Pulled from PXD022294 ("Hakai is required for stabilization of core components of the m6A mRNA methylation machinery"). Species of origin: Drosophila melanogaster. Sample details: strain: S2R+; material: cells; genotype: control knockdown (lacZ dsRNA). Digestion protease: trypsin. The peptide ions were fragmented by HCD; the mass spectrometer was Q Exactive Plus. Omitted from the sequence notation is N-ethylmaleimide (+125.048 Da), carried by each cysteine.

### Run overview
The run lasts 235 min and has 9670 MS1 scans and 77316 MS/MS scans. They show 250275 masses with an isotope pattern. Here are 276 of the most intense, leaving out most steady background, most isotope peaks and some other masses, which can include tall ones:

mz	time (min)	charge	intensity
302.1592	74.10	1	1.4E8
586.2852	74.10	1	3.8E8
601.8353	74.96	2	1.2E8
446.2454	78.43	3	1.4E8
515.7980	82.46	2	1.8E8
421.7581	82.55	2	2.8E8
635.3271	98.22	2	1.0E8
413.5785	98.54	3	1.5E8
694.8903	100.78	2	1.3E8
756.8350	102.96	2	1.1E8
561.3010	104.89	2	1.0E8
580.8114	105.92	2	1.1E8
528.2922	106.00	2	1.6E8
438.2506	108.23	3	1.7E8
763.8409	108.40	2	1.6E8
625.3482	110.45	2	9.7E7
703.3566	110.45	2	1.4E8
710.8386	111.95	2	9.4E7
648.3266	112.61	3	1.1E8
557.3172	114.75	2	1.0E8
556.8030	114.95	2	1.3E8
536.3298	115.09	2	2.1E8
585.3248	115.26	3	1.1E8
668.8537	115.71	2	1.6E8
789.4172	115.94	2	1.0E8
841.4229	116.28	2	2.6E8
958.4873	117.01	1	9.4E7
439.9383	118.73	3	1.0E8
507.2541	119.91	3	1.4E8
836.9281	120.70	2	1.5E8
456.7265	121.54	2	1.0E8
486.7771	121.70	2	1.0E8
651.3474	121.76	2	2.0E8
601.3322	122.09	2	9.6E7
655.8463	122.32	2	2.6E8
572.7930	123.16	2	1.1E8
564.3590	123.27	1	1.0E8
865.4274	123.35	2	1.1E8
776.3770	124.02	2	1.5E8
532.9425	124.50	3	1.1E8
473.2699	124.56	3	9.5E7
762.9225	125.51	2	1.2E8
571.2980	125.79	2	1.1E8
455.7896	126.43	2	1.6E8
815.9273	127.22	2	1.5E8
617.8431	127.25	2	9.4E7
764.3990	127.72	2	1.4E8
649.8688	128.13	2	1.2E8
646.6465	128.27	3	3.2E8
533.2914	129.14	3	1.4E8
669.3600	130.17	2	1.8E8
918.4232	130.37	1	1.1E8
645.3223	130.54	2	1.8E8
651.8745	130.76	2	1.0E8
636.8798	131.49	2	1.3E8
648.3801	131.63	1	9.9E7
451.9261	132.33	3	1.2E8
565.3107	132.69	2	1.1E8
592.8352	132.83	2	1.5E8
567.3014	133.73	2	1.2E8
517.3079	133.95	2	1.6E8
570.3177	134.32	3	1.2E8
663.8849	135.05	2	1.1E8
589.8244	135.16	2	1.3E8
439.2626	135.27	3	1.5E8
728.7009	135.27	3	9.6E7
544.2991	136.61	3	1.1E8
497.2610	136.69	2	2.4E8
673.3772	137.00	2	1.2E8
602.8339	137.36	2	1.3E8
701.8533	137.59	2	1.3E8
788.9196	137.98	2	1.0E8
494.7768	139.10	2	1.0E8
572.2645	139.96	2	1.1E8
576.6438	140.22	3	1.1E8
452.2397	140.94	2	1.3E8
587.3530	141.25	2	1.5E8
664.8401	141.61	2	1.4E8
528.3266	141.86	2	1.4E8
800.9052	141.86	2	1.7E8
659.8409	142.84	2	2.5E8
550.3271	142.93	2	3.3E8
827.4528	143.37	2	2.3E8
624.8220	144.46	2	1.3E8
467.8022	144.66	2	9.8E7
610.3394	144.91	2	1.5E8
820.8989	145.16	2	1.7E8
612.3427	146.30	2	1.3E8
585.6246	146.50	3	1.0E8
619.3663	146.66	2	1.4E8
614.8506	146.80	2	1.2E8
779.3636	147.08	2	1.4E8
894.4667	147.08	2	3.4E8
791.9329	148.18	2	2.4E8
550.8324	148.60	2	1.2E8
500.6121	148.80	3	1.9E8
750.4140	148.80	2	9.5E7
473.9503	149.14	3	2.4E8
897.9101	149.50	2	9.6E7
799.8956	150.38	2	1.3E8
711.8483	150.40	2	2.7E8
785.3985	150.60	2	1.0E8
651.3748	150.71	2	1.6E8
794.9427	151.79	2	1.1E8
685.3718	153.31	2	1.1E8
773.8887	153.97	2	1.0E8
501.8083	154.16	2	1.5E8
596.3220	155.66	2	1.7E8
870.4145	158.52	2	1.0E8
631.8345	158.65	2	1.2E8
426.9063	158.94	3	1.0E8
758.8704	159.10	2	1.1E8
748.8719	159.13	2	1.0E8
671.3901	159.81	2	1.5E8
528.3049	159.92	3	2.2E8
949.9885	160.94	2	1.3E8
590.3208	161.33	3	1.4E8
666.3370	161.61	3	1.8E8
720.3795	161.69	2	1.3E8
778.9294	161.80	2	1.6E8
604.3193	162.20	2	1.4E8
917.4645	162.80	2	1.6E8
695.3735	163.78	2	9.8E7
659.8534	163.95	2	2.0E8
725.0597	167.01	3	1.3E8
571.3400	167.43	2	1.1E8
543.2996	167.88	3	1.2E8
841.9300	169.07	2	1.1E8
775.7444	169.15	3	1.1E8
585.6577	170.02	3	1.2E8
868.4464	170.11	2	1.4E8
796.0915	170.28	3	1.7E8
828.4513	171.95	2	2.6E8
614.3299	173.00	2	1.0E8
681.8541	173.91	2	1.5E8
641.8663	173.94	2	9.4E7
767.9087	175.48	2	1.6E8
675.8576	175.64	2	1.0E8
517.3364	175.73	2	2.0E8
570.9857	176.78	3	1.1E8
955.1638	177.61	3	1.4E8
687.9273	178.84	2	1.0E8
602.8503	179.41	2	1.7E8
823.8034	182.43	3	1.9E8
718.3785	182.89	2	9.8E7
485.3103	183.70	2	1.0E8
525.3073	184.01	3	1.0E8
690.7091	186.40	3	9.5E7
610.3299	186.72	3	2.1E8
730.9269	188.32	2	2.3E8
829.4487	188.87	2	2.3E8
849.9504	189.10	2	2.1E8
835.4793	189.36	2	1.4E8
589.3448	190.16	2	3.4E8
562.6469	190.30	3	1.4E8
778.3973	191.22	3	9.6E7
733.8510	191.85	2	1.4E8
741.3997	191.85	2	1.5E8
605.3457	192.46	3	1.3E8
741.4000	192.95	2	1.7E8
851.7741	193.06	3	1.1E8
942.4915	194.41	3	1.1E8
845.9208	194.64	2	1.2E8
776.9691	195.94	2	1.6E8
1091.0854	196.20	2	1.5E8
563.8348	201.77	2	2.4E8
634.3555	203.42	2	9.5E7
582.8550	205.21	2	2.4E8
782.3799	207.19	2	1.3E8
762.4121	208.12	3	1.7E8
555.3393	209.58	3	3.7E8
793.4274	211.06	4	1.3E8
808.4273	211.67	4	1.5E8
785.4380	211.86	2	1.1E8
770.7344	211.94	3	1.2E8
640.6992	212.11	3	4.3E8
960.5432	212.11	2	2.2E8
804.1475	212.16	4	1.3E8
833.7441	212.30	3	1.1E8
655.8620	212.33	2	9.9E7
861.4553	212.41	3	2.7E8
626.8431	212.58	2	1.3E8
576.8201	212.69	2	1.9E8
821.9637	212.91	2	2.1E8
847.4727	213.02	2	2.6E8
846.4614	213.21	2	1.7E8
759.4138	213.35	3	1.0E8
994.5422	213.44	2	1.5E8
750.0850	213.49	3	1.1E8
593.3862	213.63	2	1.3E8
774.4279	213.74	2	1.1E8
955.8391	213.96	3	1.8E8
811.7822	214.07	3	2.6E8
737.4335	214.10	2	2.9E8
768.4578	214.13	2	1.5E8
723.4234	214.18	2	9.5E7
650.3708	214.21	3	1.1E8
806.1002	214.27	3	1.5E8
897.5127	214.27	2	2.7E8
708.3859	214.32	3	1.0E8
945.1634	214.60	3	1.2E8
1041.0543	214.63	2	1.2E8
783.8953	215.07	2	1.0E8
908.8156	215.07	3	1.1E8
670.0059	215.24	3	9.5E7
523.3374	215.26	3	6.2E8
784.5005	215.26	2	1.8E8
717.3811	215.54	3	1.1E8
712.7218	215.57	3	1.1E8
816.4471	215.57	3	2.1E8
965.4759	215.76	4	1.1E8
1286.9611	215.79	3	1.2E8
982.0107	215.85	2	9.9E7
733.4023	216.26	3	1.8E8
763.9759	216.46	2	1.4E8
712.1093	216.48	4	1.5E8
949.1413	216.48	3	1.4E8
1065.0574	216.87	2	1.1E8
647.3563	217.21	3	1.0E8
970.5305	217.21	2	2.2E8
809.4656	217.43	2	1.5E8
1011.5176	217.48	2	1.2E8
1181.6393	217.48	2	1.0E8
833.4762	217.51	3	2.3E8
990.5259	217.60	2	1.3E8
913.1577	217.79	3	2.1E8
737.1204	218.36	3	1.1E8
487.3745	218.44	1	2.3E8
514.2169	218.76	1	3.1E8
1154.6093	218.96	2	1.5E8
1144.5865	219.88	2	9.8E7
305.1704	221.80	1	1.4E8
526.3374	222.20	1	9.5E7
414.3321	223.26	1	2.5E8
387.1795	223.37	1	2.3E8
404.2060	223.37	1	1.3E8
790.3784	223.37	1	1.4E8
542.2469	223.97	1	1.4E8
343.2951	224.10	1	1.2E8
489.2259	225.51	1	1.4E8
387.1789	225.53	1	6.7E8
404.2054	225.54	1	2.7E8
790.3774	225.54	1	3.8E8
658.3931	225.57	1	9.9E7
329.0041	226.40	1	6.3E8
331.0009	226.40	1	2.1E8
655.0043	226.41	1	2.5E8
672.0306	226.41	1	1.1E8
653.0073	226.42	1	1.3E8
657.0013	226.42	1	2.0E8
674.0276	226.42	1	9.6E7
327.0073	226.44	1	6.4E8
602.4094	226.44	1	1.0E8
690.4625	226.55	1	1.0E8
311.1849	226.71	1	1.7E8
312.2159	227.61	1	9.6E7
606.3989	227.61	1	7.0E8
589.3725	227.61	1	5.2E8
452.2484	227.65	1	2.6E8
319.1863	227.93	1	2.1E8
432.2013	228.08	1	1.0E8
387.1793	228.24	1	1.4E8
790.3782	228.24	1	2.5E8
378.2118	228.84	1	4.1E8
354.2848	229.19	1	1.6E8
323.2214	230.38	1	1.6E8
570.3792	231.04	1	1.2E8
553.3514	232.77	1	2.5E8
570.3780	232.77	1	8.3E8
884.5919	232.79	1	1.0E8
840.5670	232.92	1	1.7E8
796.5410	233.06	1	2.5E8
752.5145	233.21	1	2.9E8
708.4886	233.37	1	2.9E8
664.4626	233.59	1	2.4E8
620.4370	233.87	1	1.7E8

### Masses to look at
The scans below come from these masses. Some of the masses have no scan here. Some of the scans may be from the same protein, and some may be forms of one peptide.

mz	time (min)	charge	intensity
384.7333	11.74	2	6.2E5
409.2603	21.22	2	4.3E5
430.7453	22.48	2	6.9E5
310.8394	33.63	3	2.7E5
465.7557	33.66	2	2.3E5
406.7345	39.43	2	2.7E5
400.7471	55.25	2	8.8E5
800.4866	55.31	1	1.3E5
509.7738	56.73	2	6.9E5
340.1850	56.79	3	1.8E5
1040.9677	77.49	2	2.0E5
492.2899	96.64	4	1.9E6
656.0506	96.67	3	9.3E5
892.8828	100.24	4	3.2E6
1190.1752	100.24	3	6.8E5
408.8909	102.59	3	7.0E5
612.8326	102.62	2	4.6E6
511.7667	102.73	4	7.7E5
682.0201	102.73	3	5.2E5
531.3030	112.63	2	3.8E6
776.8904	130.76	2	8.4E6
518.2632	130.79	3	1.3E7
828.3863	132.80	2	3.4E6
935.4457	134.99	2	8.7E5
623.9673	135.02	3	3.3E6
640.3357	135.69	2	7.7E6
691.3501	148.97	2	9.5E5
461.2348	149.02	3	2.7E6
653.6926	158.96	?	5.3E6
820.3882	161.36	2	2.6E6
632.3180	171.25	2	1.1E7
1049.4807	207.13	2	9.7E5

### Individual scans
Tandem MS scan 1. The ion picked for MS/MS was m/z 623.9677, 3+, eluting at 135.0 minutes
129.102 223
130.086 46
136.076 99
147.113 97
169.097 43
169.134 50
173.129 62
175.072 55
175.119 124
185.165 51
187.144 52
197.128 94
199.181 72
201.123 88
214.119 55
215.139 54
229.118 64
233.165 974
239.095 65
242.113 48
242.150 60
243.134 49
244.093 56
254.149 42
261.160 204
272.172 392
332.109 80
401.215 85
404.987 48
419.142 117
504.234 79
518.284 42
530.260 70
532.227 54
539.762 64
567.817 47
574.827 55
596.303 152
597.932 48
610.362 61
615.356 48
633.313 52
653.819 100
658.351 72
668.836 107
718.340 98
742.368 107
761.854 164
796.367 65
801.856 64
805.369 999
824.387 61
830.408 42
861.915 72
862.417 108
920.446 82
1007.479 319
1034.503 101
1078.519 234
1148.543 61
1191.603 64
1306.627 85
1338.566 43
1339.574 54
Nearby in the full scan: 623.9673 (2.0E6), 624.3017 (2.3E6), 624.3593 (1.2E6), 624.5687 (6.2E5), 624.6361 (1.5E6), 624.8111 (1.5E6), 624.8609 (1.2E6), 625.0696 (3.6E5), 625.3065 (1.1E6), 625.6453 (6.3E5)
Call: FISSEDLASDFKEEPR, probability 0.99
Source protein: Reticulon-like protein (Rtnl1, E1JHT6)
Peak labels:
175.119: y(1) +R
272.172: y(2) +P
401.215: y(3) +E
530.260: y(4) +E
658.351: y(5) +K
920.446: y(7) +DF
1007.479: y(8) +S
1078.519: y(9) +A
539.762: y(9)++
1191.603: y(10) +L
596.303: y(10)++
1306.627: y(11) +D
653.819: y(11)++
718.340: y(12)++ +E
761.854: y(13)++ +S
805.369: y(14)++ +S
861.915: y(15)++ +I
261.160: b(2) +FI
796.367: y(14)-H2O++
233.165: a(2)
173.129: internal-IS-CO
175.072: internal-SS
201.123: internal-IS
229.118: internal-DL
332.109: internal-SED
419.142: internal-SSED
862.417: y(15)++ 13C

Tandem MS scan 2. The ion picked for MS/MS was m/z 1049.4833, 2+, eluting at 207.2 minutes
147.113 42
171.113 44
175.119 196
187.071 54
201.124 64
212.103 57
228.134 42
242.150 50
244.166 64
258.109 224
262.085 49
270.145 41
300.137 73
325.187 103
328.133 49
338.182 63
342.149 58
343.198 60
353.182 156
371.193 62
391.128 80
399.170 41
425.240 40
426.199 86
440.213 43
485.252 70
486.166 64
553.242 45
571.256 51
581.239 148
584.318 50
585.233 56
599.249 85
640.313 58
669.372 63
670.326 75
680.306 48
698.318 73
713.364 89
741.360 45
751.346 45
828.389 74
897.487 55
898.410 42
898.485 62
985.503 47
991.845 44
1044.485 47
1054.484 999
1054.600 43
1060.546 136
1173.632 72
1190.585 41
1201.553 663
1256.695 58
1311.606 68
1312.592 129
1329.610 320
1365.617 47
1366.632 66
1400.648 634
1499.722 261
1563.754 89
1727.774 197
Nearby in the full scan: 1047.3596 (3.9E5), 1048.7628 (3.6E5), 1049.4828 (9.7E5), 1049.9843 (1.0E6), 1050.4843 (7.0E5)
Call: EGALCVAQFPEDEVFYR, probability 0.99
Source protein: Protein tudor (tud, P25823)
Peak labels:
175.119: y(1) +R
338.182: y(2) +Y
485.252: y(3) +F
584.318: y(4) +V
713.364: y(5) +E
828.389: y(6) +D
1054.484: y(8) +PE
1201.553: y(9) +F
1329.610: y(10) +Q
1400.648: y(11) +A
1499.722: y(12) +V
1727.774: y(13) +C
187.071: b(2) +EG
258.109: b(3) +A
371.193: b(4) +L
599.249: b(5) +C
698.318: b(6) +V
1044.485: b(9) +AQF
1311.606: y(10)-H2O
1312.592: y(10)-NH3
741.360: y(12)-H2O++
353.182: b(4)-H2O
581.239: b(5)-H2O
680.306: b(6)-H2O
751.346: b(7)-H2O
343.198: a(4)
571.256: a(5)
670.326: a(6)
171.113: internal-VA
242.150: internal-GAL
300.137: internal-CV-CO
328.133: internal-CV
342.149: internal-LC
399.170: internal-CVA

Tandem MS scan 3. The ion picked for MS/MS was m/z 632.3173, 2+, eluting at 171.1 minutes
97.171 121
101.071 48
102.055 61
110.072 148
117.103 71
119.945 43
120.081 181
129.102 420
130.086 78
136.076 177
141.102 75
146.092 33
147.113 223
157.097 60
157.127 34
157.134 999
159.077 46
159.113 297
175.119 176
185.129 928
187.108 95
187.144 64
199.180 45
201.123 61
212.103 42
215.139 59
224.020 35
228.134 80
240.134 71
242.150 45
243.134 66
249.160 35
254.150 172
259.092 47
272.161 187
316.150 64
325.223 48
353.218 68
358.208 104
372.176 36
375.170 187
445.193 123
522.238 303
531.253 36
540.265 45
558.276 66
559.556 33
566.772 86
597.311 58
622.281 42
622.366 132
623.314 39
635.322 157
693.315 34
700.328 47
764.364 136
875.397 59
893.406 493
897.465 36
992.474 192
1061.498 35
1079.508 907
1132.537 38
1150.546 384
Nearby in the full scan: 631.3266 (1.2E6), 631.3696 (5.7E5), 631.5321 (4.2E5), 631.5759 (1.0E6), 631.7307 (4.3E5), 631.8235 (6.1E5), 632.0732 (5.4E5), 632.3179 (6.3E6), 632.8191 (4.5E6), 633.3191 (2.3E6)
Call: IASVEEIFCK, probability 0.99
Source protein: Reticulon-like protein (Rtnl1, E1JHT6)
Peak labels:
147.113: y(1) +K
375.170: y(2) +C
522.238: y(3) +F
635.322: y(4) +I
764.364: y(5) +E
893.406: y(6) +E
992.474: y(7) +V
1079.508: y(8) +S
1150.546: y(9) +A
185.129: b(2) +IA
272.161: b(3) +S
129.102: y(1)-H2O
130.086: y(1)-NH3
875.397: y(6)-H2O
1061.498: y(8)-H2O
531.253: y(8)-H2O++
1132.537: y(9)-H2O
566.772: y(9)-H2O++
254.150: b(3)-H2O
353.218: b(4)-H2O
157.134: a(2)
623.314: precursor-H2O++
159.077: internal-AS
159.113: internal-SV-CO
187.108: internal-SV
215.139: internal-EI-CO
243.134: internal-EI
259.092: internal-EE
316.150: internal-SVE
372.176: internal-EEI
445.193: internal-SVEE
102.055: imm. E
120.081: imm. F

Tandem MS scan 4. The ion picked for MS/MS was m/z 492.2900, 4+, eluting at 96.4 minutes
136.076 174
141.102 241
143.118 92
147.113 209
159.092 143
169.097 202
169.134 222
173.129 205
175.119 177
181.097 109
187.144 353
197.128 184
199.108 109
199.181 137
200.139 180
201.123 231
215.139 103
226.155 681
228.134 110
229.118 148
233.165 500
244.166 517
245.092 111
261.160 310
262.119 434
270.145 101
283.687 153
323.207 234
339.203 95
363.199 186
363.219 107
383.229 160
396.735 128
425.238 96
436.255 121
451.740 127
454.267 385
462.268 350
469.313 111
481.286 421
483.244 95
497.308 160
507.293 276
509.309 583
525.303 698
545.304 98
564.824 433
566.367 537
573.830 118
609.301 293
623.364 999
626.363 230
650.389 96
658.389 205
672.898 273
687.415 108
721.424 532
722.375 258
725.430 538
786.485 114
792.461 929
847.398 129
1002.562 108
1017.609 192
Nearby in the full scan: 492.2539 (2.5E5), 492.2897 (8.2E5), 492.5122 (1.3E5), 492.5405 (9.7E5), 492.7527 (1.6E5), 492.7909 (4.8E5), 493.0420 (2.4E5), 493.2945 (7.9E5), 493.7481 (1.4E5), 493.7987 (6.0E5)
Call: APTIAAPVVEPKPEPPKPK, probability 0.99
Source protein: Reticulon-like protein (Rtnl1, E1JHT6)
Peak labels:
147.113: y(1) +K
244.166: y(2) +P
469.313: y(4) +PK
566.367: y(5) +P
283.687: y(5)++
792.461: y(7) +PE
396.735: y(7)++
1017.609: y(9) +PK
509.309: y(9)++
573.830: y(10)++ +E
623.364: y(11)++ +V
672.898: y(12)++ +V
481.286: y(13)+++ +P
169.097: b(2) +AP
270.145: b(3) +T
383.229: b(4) +I
454.267: b(5) +A
525.303: b(6) +A
721.424: b(8) +PV
226.155: y(2)-H2O
339.203: y(6)-H2O++
564.824: y(10)-H2O++
436.255: b(5)-H2O
507.293: b(6)-H2O
141.102: a(2)
497.308: a(6)
169.134: internal-PV-CO
181.097: internal-PT-H2O
187.144: internal-TI-CO
197.128: internal-PV
199.108: internal-PT
201.123: internal-VE-CO
215.139: internal-TI
229.118: internal-VE
323.207: internal-PKP
425.238: internal-PVVE
650.389: internal-PVVEPK

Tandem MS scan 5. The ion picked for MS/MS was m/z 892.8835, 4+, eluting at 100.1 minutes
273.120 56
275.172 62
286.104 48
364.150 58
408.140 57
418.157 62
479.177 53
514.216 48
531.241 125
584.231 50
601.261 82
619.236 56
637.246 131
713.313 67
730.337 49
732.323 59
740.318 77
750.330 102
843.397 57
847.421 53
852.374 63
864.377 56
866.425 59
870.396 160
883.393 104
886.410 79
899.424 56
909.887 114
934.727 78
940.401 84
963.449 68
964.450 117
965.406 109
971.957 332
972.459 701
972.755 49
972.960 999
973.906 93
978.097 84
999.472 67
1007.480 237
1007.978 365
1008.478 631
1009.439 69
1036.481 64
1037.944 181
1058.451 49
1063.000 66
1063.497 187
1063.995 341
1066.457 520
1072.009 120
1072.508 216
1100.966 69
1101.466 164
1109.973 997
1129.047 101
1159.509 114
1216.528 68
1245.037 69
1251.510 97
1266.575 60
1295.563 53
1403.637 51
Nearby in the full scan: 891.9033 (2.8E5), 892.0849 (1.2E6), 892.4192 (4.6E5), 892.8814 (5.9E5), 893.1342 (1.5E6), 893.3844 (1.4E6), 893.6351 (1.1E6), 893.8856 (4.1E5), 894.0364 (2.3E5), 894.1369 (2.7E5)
Call: AYEDSALGGDTGNVSGGAQDDNAHTEHYFANEQK, probability 0.99
Source protein: Reticulon-like protein (Rtnl1, E1JHT6)
Peak labels:
275.172: y(2) +QK
899.424: y(7)
1036.481: y(8) +H
1266.575: y(10) +TE
1403.637: y(11) +H
852.374: y(14)++ +DNA
909.887: y(15)++ +D
1009.439: y(17)++ +AQ
1037.944: y(18)++ +G
1066.457: y(19)++ +G
1109.973: y(20)++ +S
740.318: y(20)+++
1159.509: y(21)++ +V
1216.528: y(22)++ +N
1245.037: y(23)++ +G
1295.563: y(24)++ +T
940.401: y(27)+++ +GGD
978.097: y(28)+++ +L
364.150: b(3) +AYE
479.177: b(4) +D
637.246: b(6) +SA
750.330: b(7) +L
864.377: b(9) +GG
1251.510: b(13)
965.406: y(16)-NH3++
1100.966: y(20)-H2O++
1101.466: y(20)-NH3++
619.236: b(6)-H2O
732.323: b(7)-H2O
273.120: internal-TGN
408.140: internal-YED

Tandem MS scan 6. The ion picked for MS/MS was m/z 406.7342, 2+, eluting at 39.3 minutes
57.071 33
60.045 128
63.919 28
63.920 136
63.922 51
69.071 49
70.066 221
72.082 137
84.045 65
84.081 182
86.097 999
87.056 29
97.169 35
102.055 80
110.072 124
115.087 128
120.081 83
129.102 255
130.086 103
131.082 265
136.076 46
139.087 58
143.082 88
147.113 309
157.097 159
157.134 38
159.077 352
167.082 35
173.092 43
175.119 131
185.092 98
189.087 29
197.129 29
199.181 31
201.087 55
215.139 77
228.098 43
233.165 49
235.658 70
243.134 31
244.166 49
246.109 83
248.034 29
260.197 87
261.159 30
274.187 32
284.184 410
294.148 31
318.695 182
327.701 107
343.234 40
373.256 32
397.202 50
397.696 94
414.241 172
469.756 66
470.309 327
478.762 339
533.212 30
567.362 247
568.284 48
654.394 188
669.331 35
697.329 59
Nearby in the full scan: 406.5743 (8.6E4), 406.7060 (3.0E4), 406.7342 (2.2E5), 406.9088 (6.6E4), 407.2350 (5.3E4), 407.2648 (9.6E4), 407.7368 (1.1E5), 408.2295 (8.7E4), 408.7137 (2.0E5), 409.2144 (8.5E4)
Call: SASPPVVR, probability 0.99
Source protein: Protein tudor (tud, P25823)
Peak labels:
175.119: y(1) +R
274.187: y(2) +V
373.256: y(3) +V
470.309: y(4) +P
235.658: y(4)++
567.362: y(5) +P
284.184: y(5)++
654.394: y(6) +S
327.701: y(6)++
159.077: b(2) +SA
246.109: b(3) +S
318.695: y(6)-H2O++
228.098: b(3)-H2O
60.045: a(1)
131.082: a(2)
70.066: imm. P
72.082: imm. V

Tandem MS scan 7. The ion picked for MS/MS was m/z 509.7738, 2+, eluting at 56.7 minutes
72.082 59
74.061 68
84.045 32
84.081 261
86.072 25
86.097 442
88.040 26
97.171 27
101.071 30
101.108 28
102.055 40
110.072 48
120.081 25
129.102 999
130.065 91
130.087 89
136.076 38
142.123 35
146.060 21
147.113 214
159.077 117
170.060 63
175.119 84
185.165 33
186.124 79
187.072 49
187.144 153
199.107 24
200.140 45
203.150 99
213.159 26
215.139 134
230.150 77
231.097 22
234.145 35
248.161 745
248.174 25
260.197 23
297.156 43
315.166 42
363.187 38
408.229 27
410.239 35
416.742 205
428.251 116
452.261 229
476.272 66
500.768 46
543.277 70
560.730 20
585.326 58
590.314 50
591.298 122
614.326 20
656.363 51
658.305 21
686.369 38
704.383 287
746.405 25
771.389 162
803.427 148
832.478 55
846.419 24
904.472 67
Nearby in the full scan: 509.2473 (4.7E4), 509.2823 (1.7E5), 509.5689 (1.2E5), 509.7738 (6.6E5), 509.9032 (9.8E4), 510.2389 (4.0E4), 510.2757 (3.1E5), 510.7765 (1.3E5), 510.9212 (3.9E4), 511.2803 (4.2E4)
Call: DAKLDLDTK, probability 0.99
Source protein: Reticulon-like protein (Rtnl1, E1JHT6)
Peak labels:
147.113: y(1) +K
248.161: y(2) +T
363.187: y(3) +D
476.272: y(4) +L
591.298: y(5) +D
704.383: y(6) +L
832.478: y(7) +K
416.742: y(7)++
452.261: y(8)++ +A
187.072: b(2) +DA
315.166: b(3) +K
428.251: b(4) +L
543.277: b(5) +D
656.363: b(6) +L
771.389: b(7) +D
129.102: y(1)-H2O
130.087: y(1)-NH3
230.150: y(2)-H2O
686.369: y(6)-H2O
408.229: y(7)-NH3++
297.156: b(3)-H2O
410.239: b(4)-H2O
88.040: a(1)
159.077: a(2)
500.768: precursor-H2O++
200.140: internal-AK
74.061: imm. T
84.081: imm. K-NH3
86.097: imm. L/I
101.108: imm. K

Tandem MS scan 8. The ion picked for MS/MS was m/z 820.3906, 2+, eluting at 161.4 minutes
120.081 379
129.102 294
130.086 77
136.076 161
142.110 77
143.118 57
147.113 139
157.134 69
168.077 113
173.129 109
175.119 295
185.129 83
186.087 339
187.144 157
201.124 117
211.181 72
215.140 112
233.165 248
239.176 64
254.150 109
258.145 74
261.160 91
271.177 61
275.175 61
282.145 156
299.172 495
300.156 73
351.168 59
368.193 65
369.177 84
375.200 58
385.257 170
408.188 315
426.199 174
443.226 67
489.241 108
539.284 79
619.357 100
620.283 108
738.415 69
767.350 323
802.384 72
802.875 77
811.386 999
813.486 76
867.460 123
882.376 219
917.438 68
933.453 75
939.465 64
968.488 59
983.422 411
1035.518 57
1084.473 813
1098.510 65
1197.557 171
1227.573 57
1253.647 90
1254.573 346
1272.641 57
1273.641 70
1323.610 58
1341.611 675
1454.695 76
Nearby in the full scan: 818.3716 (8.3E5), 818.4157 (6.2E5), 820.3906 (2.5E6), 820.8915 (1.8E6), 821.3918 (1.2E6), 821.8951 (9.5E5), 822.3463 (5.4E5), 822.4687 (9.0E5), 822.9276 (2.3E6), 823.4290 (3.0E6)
Call: QGISGLTTDFMNAER, probability 0.99
Source protein: Reticulon-like protein (Rtnl1, E1JHT6)
Peak labels:
175.119: y(1) +R
375.200: y(3) +AE
489.241: y(4) +N
620.283: y(5) +M
767.350: y(6) +F
882.376: y(7) +D
983.422: y(8) +T
1084.473: y(9) +T
1197.557: y(10) +L
1254.573: y(11) +G
1341.611: y(12) +S
1454.695: y(13) +I
186.087: b(2) +QG
299.172: b(3) +I
443.226: b(5) +SG
1323.610: y(12)-H2O
168.077: b(2)-H2O
282.145: b(3)-NH3
368.193: b(4)-H2O
369.177: b(4)-NH3
426.199: b(5)-NH3
539.284: b(6)-NH3
271.177: a(3)
811.386: precursor-H2O++
173.129: internal-IS-CO
187.144: internal-LT-CO
201.124: internal-IS
215.140: internal-LT
258.145: internal-GIS
120.081: imm. F

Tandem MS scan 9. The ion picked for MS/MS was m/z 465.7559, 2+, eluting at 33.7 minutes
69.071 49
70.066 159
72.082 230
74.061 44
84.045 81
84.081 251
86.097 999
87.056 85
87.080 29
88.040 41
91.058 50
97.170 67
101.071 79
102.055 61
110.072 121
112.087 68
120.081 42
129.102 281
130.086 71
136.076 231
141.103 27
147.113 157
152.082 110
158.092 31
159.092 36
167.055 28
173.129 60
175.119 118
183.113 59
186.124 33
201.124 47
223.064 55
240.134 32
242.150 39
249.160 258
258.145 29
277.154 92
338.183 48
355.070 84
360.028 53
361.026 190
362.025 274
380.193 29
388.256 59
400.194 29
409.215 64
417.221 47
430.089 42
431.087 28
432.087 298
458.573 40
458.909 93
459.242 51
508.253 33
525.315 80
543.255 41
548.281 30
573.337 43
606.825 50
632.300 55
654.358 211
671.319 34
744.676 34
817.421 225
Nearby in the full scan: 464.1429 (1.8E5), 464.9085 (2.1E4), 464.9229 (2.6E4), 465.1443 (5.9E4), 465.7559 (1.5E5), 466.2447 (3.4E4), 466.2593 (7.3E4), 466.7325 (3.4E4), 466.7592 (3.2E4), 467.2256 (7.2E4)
Call: IYEHLQK, probability 0.99
Source protein: Protein tudor (tud, P25823)
Peak labels:
147.113: y(1) +K
388.256: y(3) +LQ
525.315: y(4) +H
654.358: y(5) +E
817.421: y(6) +Y
409.215: y(6)++
277.154: b(2) +IY
543.255: b(4) +EH
129.102: y(1)-H2O
130.086: y(1)-NH3
258.145: y(2)-NH3
249.160: a(2)
242.150: internal-LQ
380.193: internal-EHL
508.253: internal-EHLQ
84.045: imm. E-H2O
84.081: imm. K-NH3
86.097: imm. L/I
101.071: imm. Q
102.055: imm. E
110.072: imm. H
136.076: imm. Y

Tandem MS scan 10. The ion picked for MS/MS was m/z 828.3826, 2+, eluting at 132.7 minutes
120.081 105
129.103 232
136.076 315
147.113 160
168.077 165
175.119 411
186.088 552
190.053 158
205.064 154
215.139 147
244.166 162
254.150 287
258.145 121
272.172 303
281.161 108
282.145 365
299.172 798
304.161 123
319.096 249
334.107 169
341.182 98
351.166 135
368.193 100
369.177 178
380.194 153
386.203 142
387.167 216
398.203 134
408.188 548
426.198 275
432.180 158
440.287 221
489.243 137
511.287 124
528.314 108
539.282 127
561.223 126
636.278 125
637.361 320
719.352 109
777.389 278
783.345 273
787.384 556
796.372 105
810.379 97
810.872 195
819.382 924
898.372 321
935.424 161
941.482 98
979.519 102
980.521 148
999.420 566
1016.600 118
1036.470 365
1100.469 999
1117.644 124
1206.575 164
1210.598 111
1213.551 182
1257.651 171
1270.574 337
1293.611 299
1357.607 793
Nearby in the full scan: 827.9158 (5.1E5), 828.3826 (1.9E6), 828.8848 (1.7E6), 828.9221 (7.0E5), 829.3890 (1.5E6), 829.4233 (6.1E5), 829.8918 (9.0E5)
Relative to scan 8, this peptide measures about 15.98 Da heavier. Recurring here: that scan's b(2), b(3), y(1) and y(4). Shifted by that mass: scan 8's y(5) to 636.278, y(6) to 783.345, y(7) to 898.372, y(8) to 999.420, y(9) to 1100.469.
Call: QGISGLTTDFM[Oxidation]NAER, probability 0.90
Source protein: Reticulon-like protein (Rtnl1, E1JHT6)
Peak labels:
175.119: y(1) +R
304.161: y(2) +E
489.243: y(4) +NA
636.278: y(5) +M[Oxidation]
783.345: y(6) +F
898.372: y(7) +D
999.420: y(8) +T
1100.469: y(9) +T
1213.551: y(10) +L
1270.574: y(11) +G
1357.607: y(12) +S
186.088: b(2) +QG
299.172: b(3) +I
386.203: b(4) +S
719.352: y(6)-CH4SO
935.424: y(8)-CH4SO
1036.470: y(9)-CH4SO
1206.575: y(11)-CH4SO
1293.611: y(12)-CH4SO
168.077: b(2)-H2O
281.161: b(3)-H2O
282.145: b(3)-NH3
368.193: b(4)-H2O
369.177: b(4)-NH3
426.198: b(5)-NH3
539.282: b(6)-NH3
819.382: precursor-H2O++
215.139: internal-LT
258.145: internal-GIS
120.081: imm. F

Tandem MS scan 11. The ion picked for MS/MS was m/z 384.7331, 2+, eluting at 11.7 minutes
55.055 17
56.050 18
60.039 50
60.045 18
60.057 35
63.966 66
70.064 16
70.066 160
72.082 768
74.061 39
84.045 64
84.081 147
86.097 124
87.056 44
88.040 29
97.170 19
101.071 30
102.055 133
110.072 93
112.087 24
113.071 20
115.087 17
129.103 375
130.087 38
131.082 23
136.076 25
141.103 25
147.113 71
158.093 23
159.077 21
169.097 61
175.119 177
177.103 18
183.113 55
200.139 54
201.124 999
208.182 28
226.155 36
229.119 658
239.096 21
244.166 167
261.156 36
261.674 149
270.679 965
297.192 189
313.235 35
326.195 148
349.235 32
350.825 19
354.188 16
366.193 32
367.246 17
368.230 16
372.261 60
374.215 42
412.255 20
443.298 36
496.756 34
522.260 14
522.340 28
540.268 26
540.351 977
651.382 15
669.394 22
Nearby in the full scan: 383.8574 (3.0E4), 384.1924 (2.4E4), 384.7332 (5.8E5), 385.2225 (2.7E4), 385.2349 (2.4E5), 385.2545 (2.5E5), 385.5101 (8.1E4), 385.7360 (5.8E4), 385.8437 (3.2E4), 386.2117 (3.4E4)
Call: VEPAKPK, probability 0.95
Source protein: Reticulon-like protein (Rtnl1, E1JHT6)
Peak labels:
147.113: y(1) +K
244.166: y(2) +P
372.261: y(3) +K
443.298: y(4) +A
540.351: y(5) +P
270.679: y(5)++
669.394: y(6) +E
229.119: b(2) +VE
129.103: y(1)-H2O
130.087: y(1)-NH3
226.155: y(2)-H2O
651.382: y(6)-H2O
326.195: y(6)-H2O++
201.124: a(2)
141.103: internal-PA-CO
169.097: internal-PA
200.139: internal-AK
297.192: internal-PAK
70.066: imm. P
72.082: imm. V
84.045: imm. E-H2O
84.081: imm. K-NH3
102.055: imm. E

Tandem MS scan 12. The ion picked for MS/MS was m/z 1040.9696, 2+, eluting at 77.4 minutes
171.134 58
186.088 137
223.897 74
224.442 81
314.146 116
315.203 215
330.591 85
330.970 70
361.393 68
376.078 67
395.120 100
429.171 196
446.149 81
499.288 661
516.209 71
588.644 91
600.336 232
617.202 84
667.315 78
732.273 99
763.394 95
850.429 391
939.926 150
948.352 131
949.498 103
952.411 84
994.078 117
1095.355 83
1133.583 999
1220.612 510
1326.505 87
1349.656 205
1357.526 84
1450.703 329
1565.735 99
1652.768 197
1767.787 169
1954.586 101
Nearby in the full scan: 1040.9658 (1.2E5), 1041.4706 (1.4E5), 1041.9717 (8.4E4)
Call: ANQDSDTESPSVSYTPSPAK, probability 0.99
Source protein: Reticulon-like protein (Rtnl1, E1JHT6)
Peak labels:
315.203: y(3) +PAK
499.288: y(5) +PS
600.336: y(6) +T
763.394: y(7) +Y
850.429: y(8) +S
949.498: y(9) +V
1133.583: y(11) +PS
1220.612: y(12) +S
1349.656: y(13) +E
1450.703: y(14) +T
1565.735: y(15) +D
1652.768: y(16) +S
1767.787: y(17) +D
186.088: b(2) +AN
314.146: b(3) +Q
429.171: b(4) +D
516.209: b(5) +S
732.273: b(7) +DT
948.352: b(9) +ES
939.926: y(18)-NH3++
446.149: internal-QDSD

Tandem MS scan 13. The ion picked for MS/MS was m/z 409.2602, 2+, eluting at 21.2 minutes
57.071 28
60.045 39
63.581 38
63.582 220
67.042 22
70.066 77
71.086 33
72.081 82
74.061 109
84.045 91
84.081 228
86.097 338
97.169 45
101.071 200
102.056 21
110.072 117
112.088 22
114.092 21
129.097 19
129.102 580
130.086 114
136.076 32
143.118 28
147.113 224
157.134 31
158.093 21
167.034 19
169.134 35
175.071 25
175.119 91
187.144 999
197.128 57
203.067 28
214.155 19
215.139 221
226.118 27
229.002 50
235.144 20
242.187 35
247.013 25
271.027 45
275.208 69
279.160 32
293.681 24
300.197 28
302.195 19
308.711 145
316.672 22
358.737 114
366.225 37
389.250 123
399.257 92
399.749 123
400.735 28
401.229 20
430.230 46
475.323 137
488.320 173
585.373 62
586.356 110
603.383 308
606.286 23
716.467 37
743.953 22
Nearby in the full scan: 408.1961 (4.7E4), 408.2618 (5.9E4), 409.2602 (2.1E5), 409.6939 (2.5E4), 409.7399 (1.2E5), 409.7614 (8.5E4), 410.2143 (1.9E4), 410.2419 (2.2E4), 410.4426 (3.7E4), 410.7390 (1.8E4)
Call: TLQSLKK, probability 0.99
Source protein: Protein tudor (tud, P25823)
Peak labels:
147.113: y(1) +K
275.208: y(2) +K
475.323: y(4) +SL
603.383: y(5) +Q
302.195: y(5)++
716.467: y(6) +L
358.737: y(6)++
215.139: b(2) +TL
430.230: b(4) +QS
129.102: y(1)-H2O
130.086: y(1)-NH3
585.373: y(5)-H2O
586.356: y(5)-NH3
293.681: y(5)-NH3++
197.128: b(2)-H2O
74.061: a(1)
187.144: a(2)
242.187: internal-LK
60.045: imm. S
84.045: imm. Q-NH3
84.081: imm. K-NH3
86.097: imm. L/I
101.071: imm. Q

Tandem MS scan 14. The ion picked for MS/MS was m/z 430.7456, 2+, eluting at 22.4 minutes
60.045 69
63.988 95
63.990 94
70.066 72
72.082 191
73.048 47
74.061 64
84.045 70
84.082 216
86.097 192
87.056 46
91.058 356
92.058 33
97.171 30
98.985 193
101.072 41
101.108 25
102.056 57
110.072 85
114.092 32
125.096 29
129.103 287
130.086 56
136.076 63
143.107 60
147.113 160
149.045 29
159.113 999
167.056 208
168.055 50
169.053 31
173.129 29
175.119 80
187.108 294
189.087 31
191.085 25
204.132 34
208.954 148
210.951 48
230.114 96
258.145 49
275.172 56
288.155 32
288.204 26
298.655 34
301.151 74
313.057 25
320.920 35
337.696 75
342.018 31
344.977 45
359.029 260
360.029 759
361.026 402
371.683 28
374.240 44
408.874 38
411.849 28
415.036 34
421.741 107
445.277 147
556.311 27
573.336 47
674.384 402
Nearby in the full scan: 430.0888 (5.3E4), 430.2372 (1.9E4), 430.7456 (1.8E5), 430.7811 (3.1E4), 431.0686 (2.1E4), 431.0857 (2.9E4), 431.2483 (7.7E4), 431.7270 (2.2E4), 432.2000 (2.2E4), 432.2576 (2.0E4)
Call: SVTQAVQK, probability 0.99
Source protein: Reticulon-like protein (Rtnl1, E1JHT6)
Peak labels:
147.113: y(1) +K
275.172: y(2) +Q
374.240: y(3) +V
445.277: y(4) +A
573.336: y(5) +Q
674.384: y(6) +T
337.696: y(6)++
187.108: b(2) +SV
288.155: b(3) +T
129.103: y(1)-H2O
130.086: y(1)-NH3
258.145: y(2)-NH3
556.311: y(5)-NH3
60.045: a(1)
159.113: a(2)
421.741: precursor-H2O++
301.151: internal-TQA
72.082: imm. V
74.061: imm. T
84.045: imm. Q-NH3
84.082: imm. K-NH3
101.072: imm. Q
101.108: imm. K

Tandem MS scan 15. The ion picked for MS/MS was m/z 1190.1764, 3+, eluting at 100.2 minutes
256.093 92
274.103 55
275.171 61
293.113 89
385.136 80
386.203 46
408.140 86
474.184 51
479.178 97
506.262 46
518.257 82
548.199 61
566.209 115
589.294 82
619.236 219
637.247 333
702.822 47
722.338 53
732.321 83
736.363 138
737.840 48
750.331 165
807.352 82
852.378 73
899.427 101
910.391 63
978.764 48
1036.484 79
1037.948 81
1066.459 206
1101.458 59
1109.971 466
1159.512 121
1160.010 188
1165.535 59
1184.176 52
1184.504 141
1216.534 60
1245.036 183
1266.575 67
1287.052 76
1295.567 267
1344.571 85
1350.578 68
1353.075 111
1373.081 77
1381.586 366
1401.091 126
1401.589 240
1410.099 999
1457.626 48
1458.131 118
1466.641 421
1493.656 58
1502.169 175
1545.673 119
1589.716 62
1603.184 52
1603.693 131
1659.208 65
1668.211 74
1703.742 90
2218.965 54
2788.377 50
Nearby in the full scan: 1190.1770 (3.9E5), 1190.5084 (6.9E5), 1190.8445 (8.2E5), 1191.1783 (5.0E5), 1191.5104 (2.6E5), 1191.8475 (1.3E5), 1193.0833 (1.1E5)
The same neutral mass as scan 5, at another charge and at about the same time. Shared peaks include that scan's y(14)++, y(18)++, y(19)++, y(20)++, y(21)++, y(22)++, y(23)++ and y(24)++.
Call: AYEDSALGGDTGNVSGGAQDDNAHTEHYFANEQK, probability 0.99
Source protein: Reticulon-like protein (Rtnl1, E1JHT6)
Peak labels:
275.171: y(2) +QK
518.257: y(4) +NE
589.294: y(5) +A
736.363: y(6) +F
899.427: y(7) +Y
1036.484: y(8) +H
1165.535: y(9) +E
1266.575: y(10) +T
737.840: y(12)++ +AH
1703.742: y(14) +DN
852.378: y(14)++
1037.948: y(18)++
1066.459: y(19)++ +G
1109.971: y(20)++ +S
1159.512: y(21)++ +V
1216.534: y(22)++ +N
1245.036: y(23)++ +G
1295.567: y(24)++ +T
1353.075: y(25)++ +D
1381.586: y(26)++ +G
1410.099: y(27)++ +G
1466.641: y(28)++ +L
1502.169: y(29)++ +A
1545.673: y(30)++ +S
1603.184: y(31)++ +D
479.178: b(4)
566.209: b(5) +S
637.247: b(6) +A
750.331: b(7) +L
807.352: b(8) +G
1350.578: b(14)
386.203: y(3)-H2O
1101.458: y(20)-NH3++
1287.052: y(24)-NH3++
1344.571: y(25)-NH3++
1373.081: y(26)-NH3++
1401.091: y(27)-H2O++
1401.589: y(27)-NH3++
1458.131: y(28)-NH3++
1493.656: y(29)-NH3++
1659.208: y(32)-NH3++
548.199: b(5)-H2O
619.236: b(6)-H2O
732.321: b(7)-H2O
722.338: a(7)
1184.176: precursor-H2O+++
1184.504: precursor-NH3+++
256.093: internal-DSA-H2O
274.103: internal-DSA
293.113: internal-YE
408.140: internal-YED
1160.010: y(21)++ 13C
1603.693: y(31)++ 13C

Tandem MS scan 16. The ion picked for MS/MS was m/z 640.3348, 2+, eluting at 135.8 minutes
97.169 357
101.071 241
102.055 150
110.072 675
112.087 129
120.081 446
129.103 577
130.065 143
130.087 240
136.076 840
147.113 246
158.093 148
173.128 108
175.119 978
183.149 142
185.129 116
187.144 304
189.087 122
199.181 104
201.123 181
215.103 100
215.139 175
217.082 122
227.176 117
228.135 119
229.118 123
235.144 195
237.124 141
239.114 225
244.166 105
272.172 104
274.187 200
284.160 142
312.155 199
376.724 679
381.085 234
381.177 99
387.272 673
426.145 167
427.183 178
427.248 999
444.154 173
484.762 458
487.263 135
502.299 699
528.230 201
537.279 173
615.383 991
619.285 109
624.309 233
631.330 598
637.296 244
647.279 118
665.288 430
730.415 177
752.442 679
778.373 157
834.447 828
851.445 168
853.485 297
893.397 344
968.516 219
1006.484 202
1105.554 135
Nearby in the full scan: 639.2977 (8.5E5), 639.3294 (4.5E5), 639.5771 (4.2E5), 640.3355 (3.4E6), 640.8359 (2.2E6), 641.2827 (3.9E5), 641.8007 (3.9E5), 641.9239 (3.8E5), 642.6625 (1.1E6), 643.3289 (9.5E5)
Call: [Gln->pyro-Glu]-QSIDTHLDLVR, probability 0.99
Source protein: Reticulon-like protein (Rtnl1, E1JHT6)
Peak labels:
175.119: y(1) +R
274.187: y(2) +V
387.272: y(3) +L
502.299: y(4) +D
615.383: y(5) +L
752.442: y(6) +H
376.724: y(6)++
853.485: y(7) +T
427.248: y(7)++
968.516: y(8) +D
484.762: y(8)++
312.155: b(3) +[Gln->pyro-Glu]-QSI
427.183: b(4) +D
528.230: b(5) +T
665.288: b(6) +H
778.373: b(7) +L
893.397: b(8) +D
1006.484: b(9) +L
1105.554: b(10) +V
158.093: y(1)-NH3
647.279: b(6)-H2O
381.177: b(7)-NH3++
284.160: a(3)
637.296: a(6)
631.330: precursor-H2O++
173.128: internal-SI-CO
189.087: internal-DT-CO
201.123: internal-SI
217.082: internal-DT
229.118: internal-ID
239.114: internal-TH
101.071: imm. Q
110.072: imm. H
112.087: imm. R-NH3

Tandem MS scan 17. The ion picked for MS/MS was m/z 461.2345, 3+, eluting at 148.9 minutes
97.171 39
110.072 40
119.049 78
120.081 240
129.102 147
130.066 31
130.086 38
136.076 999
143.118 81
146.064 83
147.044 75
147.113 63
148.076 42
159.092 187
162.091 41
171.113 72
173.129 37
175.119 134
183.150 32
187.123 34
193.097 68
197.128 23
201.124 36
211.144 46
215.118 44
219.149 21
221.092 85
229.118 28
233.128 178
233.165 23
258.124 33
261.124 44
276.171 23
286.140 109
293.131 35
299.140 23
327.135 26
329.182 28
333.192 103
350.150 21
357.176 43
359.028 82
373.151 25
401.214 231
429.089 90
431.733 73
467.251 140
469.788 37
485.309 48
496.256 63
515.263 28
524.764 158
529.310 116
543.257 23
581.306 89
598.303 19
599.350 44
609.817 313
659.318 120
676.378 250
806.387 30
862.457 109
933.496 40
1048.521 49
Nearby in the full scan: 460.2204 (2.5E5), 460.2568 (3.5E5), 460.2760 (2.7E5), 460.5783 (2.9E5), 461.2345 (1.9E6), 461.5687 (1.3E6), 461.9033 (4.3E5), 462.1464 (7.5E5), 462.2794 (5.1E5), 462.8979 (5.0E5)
Call: YGLDAWFKPER, probability 0.99
Source protein: Reticulon-like protein (Rtnl1, E1JHT6)
Peak labels:
175.119: y(1) +R
401.214: y(3) +PE
529.310: y(4) +K
676.378: y(5) +F
862.457: y(6) +W
431.733: y(6)++
933.496: y(7) +A
467.251: y(7)++
1048.521: y(8) +D
524.764: y(8)++
581.306: y(9)++ +L
609.817: y(10)++ +G
221.092: b(2) +YG
193.097: a(2)
143.118: internal-GL-CO
171.113: internal-GL
201.124: internal-LD-CO
229.118: internal-LD
258.124: internal-AW
276.171: internal-FK
286.140: internal-GLD
357.176: internal-GLDA
373.151: internal-DAW
120.081: imm. F
136.076: imm. Y
159.092: imm. W

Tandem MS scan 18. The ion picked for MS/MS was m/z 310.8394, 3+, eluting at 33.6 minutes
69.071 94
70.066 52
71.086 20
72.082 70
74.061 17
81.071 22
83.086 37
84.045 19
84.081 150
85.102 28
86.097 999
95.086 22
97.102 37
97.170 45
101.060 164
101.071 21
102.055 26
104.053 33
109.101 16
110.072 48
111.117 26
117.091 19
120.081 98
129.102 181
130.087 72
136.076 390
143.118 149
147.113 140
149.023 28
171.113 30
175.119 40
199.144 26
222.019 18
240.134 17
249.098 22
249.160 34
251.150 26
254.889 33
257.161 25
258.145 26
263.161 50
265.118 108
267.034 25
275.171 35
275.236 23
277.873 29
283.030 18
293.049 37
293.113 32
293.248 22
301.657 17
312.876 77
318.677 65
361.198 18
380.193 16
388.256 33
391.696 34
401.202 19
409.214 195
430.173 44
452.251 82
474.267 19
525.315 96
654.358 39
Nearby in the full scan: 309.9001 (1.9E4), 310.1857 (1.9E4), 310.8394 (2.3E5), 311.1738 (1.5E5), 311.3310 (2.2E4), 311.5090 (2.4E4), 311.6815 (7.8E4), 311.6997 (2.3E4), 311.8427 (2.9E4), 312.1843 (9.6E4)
The same neutral mass as scan 9, at another charge and at about the same time. Shared peaks include scan 9's y(1), y(3), y(4), y(5) and y(6)++.
Call: IYEHLQK, probability 0.99
Source protein: Protein tudor (tud, P25823)
Peak labels:
147.113: y(1) +K
74.061: y(1)++
275.171: y(2) +Q
388.256: y(3) +L
525.315: y(4) +H
263.161: y(4)++
654.358: y(5) +E
409.214: y(6)++ +Y
129.102: y(1)-H2O
130.087: y(1)-NH3
257.161: y(2)-H2O
258.145: y(2)-NH3
318.677: y(5)-H2O++
249.160: a(2)
251.150: internal-HL
265.118: internal-YE-CO
293.113: internal-YE
380.193: internal-EHL
430.173: internal-YEH
84.045: imm. E-H2O
84.081: imm. K-NH3
86.097: imm. L/I
101.071: imm. Q
102.055: imm. E
110.072: imm. H
136.076: imm. Y

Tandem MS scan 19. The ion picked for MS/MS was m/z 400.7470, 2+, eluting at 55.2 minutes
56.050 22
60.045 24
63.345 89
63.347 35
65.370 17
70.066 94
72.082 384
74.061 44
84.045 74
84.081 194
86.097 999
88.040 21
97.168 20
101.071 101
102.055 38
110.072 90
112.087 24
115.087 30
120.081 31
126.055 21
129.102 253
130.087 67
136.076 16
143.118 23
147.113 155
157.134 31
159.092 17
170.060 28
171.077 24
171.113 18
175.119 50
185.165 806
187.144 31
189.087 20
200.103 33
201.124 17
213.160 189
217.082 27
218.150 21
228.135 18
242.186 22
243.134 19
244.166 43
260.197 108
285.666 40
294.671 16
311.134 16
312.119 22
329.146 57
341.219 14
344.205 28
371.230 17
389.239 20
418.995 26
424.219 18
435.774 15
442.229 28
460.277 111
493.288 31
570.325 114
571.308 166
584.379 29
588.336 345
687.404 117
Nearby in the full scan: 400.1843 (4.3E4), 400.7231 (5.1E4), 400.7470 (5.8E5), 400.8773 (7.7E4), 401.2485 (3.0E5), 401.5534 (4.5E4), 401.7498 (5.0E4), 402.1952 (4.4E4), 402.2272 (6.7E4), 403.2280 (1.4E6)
Call: LVQAELK, probability 0.95
Source protein: Protein tudor (tud, P25823)
Peak labels:
147.113: y(1) +K
260.197: y(2) +L
389.239: y(3) +E
460.277: y(4) +A
588.336: y(5) +Q
294.671: y(5)++
687.404: y(6) +V
344.205: y(6)++
213.160: b(2) +LV
341.219: b(3) +Q
129.102: y(1)-H2O
130.087: y(1)-NH3
242.186: y(2)-H2O
371.230: y(3)-H2O
570.325: y(5)-H2O
571.308: y(5)-NH3
285.666: y(5)-H2O++
185.165: a(2)
200.103: internal-QA
228.135: internal-VQ
243.134: internal-EL
311.134: internal-QAE-H2O
329.146: internal-QAE
442.229: internal-QAEL
72.082: imm. V
84.045: imm. E-H2O
84.081: imm. K-NH3
86.097: imm. L/I
101.071: imm. Q
102.055: imm. E

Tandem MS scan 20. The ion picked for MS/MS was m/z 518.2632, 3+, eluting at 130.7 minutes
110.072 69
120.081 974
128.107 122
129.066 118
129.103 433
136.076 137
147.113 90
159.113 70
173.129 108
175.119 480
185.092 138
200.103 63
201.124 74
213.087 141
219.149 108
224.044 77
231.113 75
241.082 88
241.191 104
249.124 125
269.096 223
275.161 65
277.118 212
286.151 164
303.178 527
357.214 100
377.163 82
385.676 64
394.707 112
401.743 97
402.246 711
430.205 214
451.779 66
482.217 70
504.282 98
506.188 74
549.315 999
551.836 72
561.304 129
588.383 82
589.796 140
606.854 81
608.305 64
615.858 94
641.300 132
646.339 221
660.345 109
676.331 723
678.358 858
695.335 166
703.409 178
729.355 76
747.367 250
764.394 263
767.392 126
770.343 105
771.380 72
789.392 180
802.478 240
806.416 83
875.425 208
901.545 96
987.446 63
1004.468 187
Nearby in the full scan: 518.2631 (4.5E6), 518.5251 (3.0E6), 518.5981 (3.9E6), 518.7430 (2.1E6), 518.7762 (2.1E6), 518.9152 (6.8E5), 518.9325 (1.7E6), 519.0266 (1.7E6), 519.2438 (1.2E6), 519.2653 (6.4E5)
Call: KLDFGDAQEFVQR, probability 0.99
Source protein: Reticulon-like protein (Rtnl1, E1JHT6)
Peak labels:
175.119: y(1) +R
303.178: y(2) +Q
402.246: y(3) +V
549.315: y(4) +F
275.161: y(4)++
678.358: y(5) +E
806.416: y(6) +Q
357.214: b(3) +KLD
504.282: b(4) +F
561.304: b(5) +G
676.331: b(6) +D
747.367: b(7) +A
875.425: b(8) +Q
1004.468: b(9) +E
286.151: y(2)-NH3
660.345: y(5)-H2O
789.392: y(6)-NH3
394.707: y(6)-H2O++
729.355: b(7)-H2O
987.446: b(9)-NH3
200.103: internal-AQ
249.124: internal-EF-CO
277.118: internal-EF
120.081: imm. F

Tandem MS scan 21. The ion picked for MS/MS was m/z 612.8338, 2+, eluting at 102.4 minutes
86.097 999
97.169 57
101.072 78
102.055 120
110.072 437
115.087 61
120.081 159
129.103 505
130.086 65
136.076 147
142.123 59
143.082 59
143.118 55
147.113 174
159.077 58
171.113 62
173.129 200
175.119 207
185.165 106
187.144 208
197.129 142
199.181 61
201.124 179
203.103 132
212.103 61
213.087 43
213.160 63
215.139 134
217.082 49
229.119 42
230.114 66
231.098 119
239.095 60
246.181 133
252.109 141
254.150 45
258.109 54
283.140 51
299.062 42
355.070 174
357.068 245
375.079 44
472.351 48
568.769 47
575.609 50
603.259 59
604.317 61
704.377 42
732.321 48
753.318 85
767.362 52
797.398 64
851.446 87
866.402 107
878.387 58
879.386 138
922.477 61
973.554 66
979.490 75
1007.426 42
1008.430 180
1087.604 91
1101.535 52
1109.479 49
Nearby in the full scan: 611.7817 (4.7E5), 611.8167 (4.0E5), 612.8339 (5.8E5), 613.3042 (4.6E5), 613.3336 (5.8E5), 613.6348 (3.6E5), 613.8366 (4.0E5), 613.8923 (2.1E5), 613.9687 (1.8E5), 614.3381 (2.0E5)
Call: HNSADLDLIVK, probability 0.99
Source protein: Protein tudor (tud, P25823)
Peak labels:
147.113: y(1) +K
246.181: y(2) +V
472.351: y(4) +LI
973.554: y(9)
1087.604: y(10) +N
252.109: b(2) +HN
753.318: b(7)
866.402: b(8) +L
979.490: b(9) +I
129.103: y(1)-H2O
130.086: y(1)-NH3
604.317: precursor-NH3++
86.097: imm. L/I
110.072: imm. H

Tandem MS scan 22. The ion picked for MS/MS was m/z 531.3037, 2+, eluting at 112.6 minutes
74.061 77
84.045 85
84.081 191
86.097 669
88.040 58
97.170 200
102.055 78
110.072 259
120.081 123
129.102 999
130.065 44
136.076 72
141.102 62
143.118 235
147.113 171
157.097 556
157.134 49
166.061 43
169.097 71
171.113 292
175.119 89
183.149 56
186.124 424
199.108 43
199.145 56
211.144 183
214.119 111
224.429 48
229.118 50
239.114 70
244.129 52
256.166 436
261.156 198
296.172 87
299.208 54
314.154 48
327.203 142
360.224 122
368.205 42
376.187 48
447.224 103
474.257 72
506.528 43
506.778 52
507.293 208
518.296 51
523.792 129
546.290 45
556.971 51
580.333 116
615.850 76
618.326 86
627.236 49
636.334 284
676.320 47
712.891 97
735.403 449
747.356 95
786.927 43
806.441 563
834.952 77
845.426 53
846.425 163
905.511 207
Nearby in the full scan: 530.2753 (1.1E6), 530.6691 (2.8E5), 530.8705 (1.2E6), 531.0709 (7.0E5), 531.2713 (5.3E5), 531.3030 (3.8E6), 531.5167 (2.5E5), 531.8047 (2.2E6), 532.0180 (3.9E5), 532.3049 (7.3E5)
Call: GVVAVEFVNK, probability 0.99
Source protein: Protein tudor (tud, P25823)
Peak labels:
147.113: y(1) +K
261.156: y(2) +N
360.224: y(3) +V
507.293: y(4) +F
636.334: y(5) +E
735.403: y(6) +V
368.205: y(6)++
806.441: y(7) +A
905.511: y(8) +V
157.097: b(2) +GV
256.166: b(3) +V
327.203: b(4) +A
244.129: y(2)-NH3
618.326: y(5)-H2O
129.102: a(2)
299.208: a(4)
143.118: internal-VA-CO
171.113: internal-VA
186.124: internal-VN-CO
199.145: internal-VV
214.119: internal-VN
229.118: internal-VE
376.187: internal-VEF
447.224: internal-AVEF
84.045: imm. E-H2O
84.081: imm. K-NH3
102.055: imm. E
120.081: imm. F

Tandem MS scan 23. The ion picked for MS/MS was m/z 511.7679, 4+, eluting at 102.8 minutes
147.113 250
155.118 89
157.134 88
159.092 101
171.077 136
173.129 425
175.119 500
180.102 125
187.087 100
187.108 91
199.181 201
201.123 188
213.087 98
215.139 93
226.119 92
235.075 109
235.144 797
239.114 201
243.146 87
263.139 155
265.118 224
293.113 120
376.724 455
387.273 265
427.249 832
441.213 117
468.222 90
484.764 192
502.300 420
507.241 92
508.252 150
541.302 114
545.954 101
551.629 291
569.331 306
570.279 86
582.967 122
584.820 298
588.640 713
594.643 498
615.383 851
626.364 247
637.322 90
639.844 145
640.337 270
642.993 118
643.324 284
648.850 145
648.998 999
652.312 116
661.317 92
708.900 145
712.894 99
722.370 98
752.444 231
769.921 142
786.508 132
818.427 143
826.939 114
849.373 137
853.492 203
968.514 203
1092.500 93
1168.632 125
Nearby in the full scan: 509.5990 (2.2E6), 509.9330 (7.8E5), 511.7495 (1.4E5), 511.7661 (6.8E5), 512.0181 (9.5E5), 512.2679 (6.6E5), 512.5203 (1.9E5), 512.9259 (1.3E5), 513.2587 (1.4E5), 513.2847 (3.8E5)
Relative to scan 16, the neutral mass is about 764.39 Da heavier. The peaks in common include that scan's y(4), y(5), y(6), y(6)++, y(7), y(7)++, y(8) and y(8)++.
Call: VYENNKQSIDTHLDLVR, probability 0.99
Source protein: Reticulon-like protein (Rtnl1, E1JHT6)
Peak labels:
175.119: y(1) +R
387.273: y(3) +LV
502.300: y(4) +D
615.383: y(5) +L
752.444: y(6) +H
376.724: y(6)++
853.492: y(7) +T
427.249: y(7)++
968.514: y(8) +D
484.764: y(8)++
541.302: y(9)++ +I
1168.632: y(10) +S
584.820: y(10)++
648.850: y(11)++ +Q
712.894: y(12)++ +K
769.921: y(13)++ +N
826.939: y(14)++ +N
551.629: y(14)+++
594.643: y(15)+++ +E
648.998: y(16)+++ +Y
263.139: b(2) +VY
639.844: y(11)-H2O++
640.337: y(11)-NH3++
818.427: y(14)-NH3++
235.144: a(2)
173.129: internal-SI-CO
201.123: internal-SI
239.114: internal-TH
243.146: internal-NK
265.118: internal-YE-CO
293.113: internal-YE

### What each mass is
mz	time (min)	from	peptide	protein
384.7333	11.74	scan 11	VEPAKPK	Rtnl1
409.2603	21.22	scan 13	TLQSLKK	tud
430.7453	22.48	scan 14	SVTQAVQK	Rtnl1
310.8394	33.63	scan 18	IYEHLQK	tud
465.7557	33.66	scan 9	IYEHLQK	tud
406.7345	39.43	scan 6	SASPPVVR	tud
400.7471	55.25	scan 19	LVQAELK	tud
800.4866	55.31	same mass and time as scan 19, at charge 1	LVQAELK	tud
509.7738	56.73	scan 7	DAKLDLDTK	Rtnl1
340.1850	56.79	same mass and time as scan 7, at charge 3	DAKLDLDTK	Rtnl1
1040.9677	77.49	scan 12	ANQDSDTESPSVSYTPSPAK	Rtnl1
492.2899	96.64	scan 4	APTIAAPVVEPKPEPPKPK	Rtnl1
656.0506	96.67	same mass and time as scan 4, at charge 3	APTIAAPVVEPKPEPPKPK	Rtnl1
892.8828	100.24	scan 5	AYEDSALGGDTGNVSGGAQDDNAHTEHYFANEQK	Rtnl1
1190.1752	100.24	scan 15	AYEDSALGGDTGNVSGGAQDDNAHTEHYFANEQK	Rtnl1
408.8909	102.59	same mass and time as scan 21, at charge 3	HNSADLDLIVK	tud
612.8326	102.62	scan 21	HNSADLDLIVK	tud
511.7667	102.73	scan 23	VYENNKQSIDTHLDLVR	Rtnl1
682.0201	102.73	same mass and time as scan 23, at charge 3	VYENNKQSIDTHLDLVR	Rtnl1
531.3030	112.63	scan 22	GVVAVEFVNK	tud
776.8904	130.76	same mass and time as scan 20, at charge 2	KLDFGDAQEFVQR	Rtnl1
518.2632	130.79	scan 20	KLDFGDAQEFVQR	Rtnl1
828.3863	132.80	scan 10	QGISGLTTDFM[Oxidation]NAER	Rtnl1
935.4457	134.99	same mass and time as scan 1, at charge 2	FISSEDLASDFKEEPR	Rtnl1
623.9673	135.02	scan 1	FISSEDLASDFKEEPR	Rtnl1
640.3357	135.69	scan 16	[Gln->pyro-Glu]-QSIDTHLDLVR	Rtnl1
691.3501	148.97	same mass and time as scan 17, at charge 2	YGLDAWFKPER	Rtnl1
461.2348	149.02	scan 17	YGLDAWFKPER	Rtnl1
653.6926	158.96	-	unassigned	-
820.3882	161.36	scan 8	QGISGLTTDFMNAER	Rtnl1
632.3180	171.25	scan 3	IASVEEIFCK	Rtnl1
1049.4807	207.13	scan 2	EGALCVAQFPEDEVFYR	tud

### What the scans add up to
- Scans 1, 3, 4, 5, 7, 8, 10, 11, 12, 14, 15, 16, 17, 20 and 23: 13 peptides of Reticulon-like protein (Rtnl1, E1JHT6). These scans cover residues 26-72, 79-87, 108-122, 227-246, 261-276, 345-370, 386-406, 465-472 and 560-576 of its 607 residues.
- Scans 2, 6, 9, 13, 18, 19, 21 and 22: 7 peptides of Protein tudor (tud, P25823). These scans cover residues 2115-2132, 2143-2156, 2184-2201 and 2395-2411 of its 2515 residues.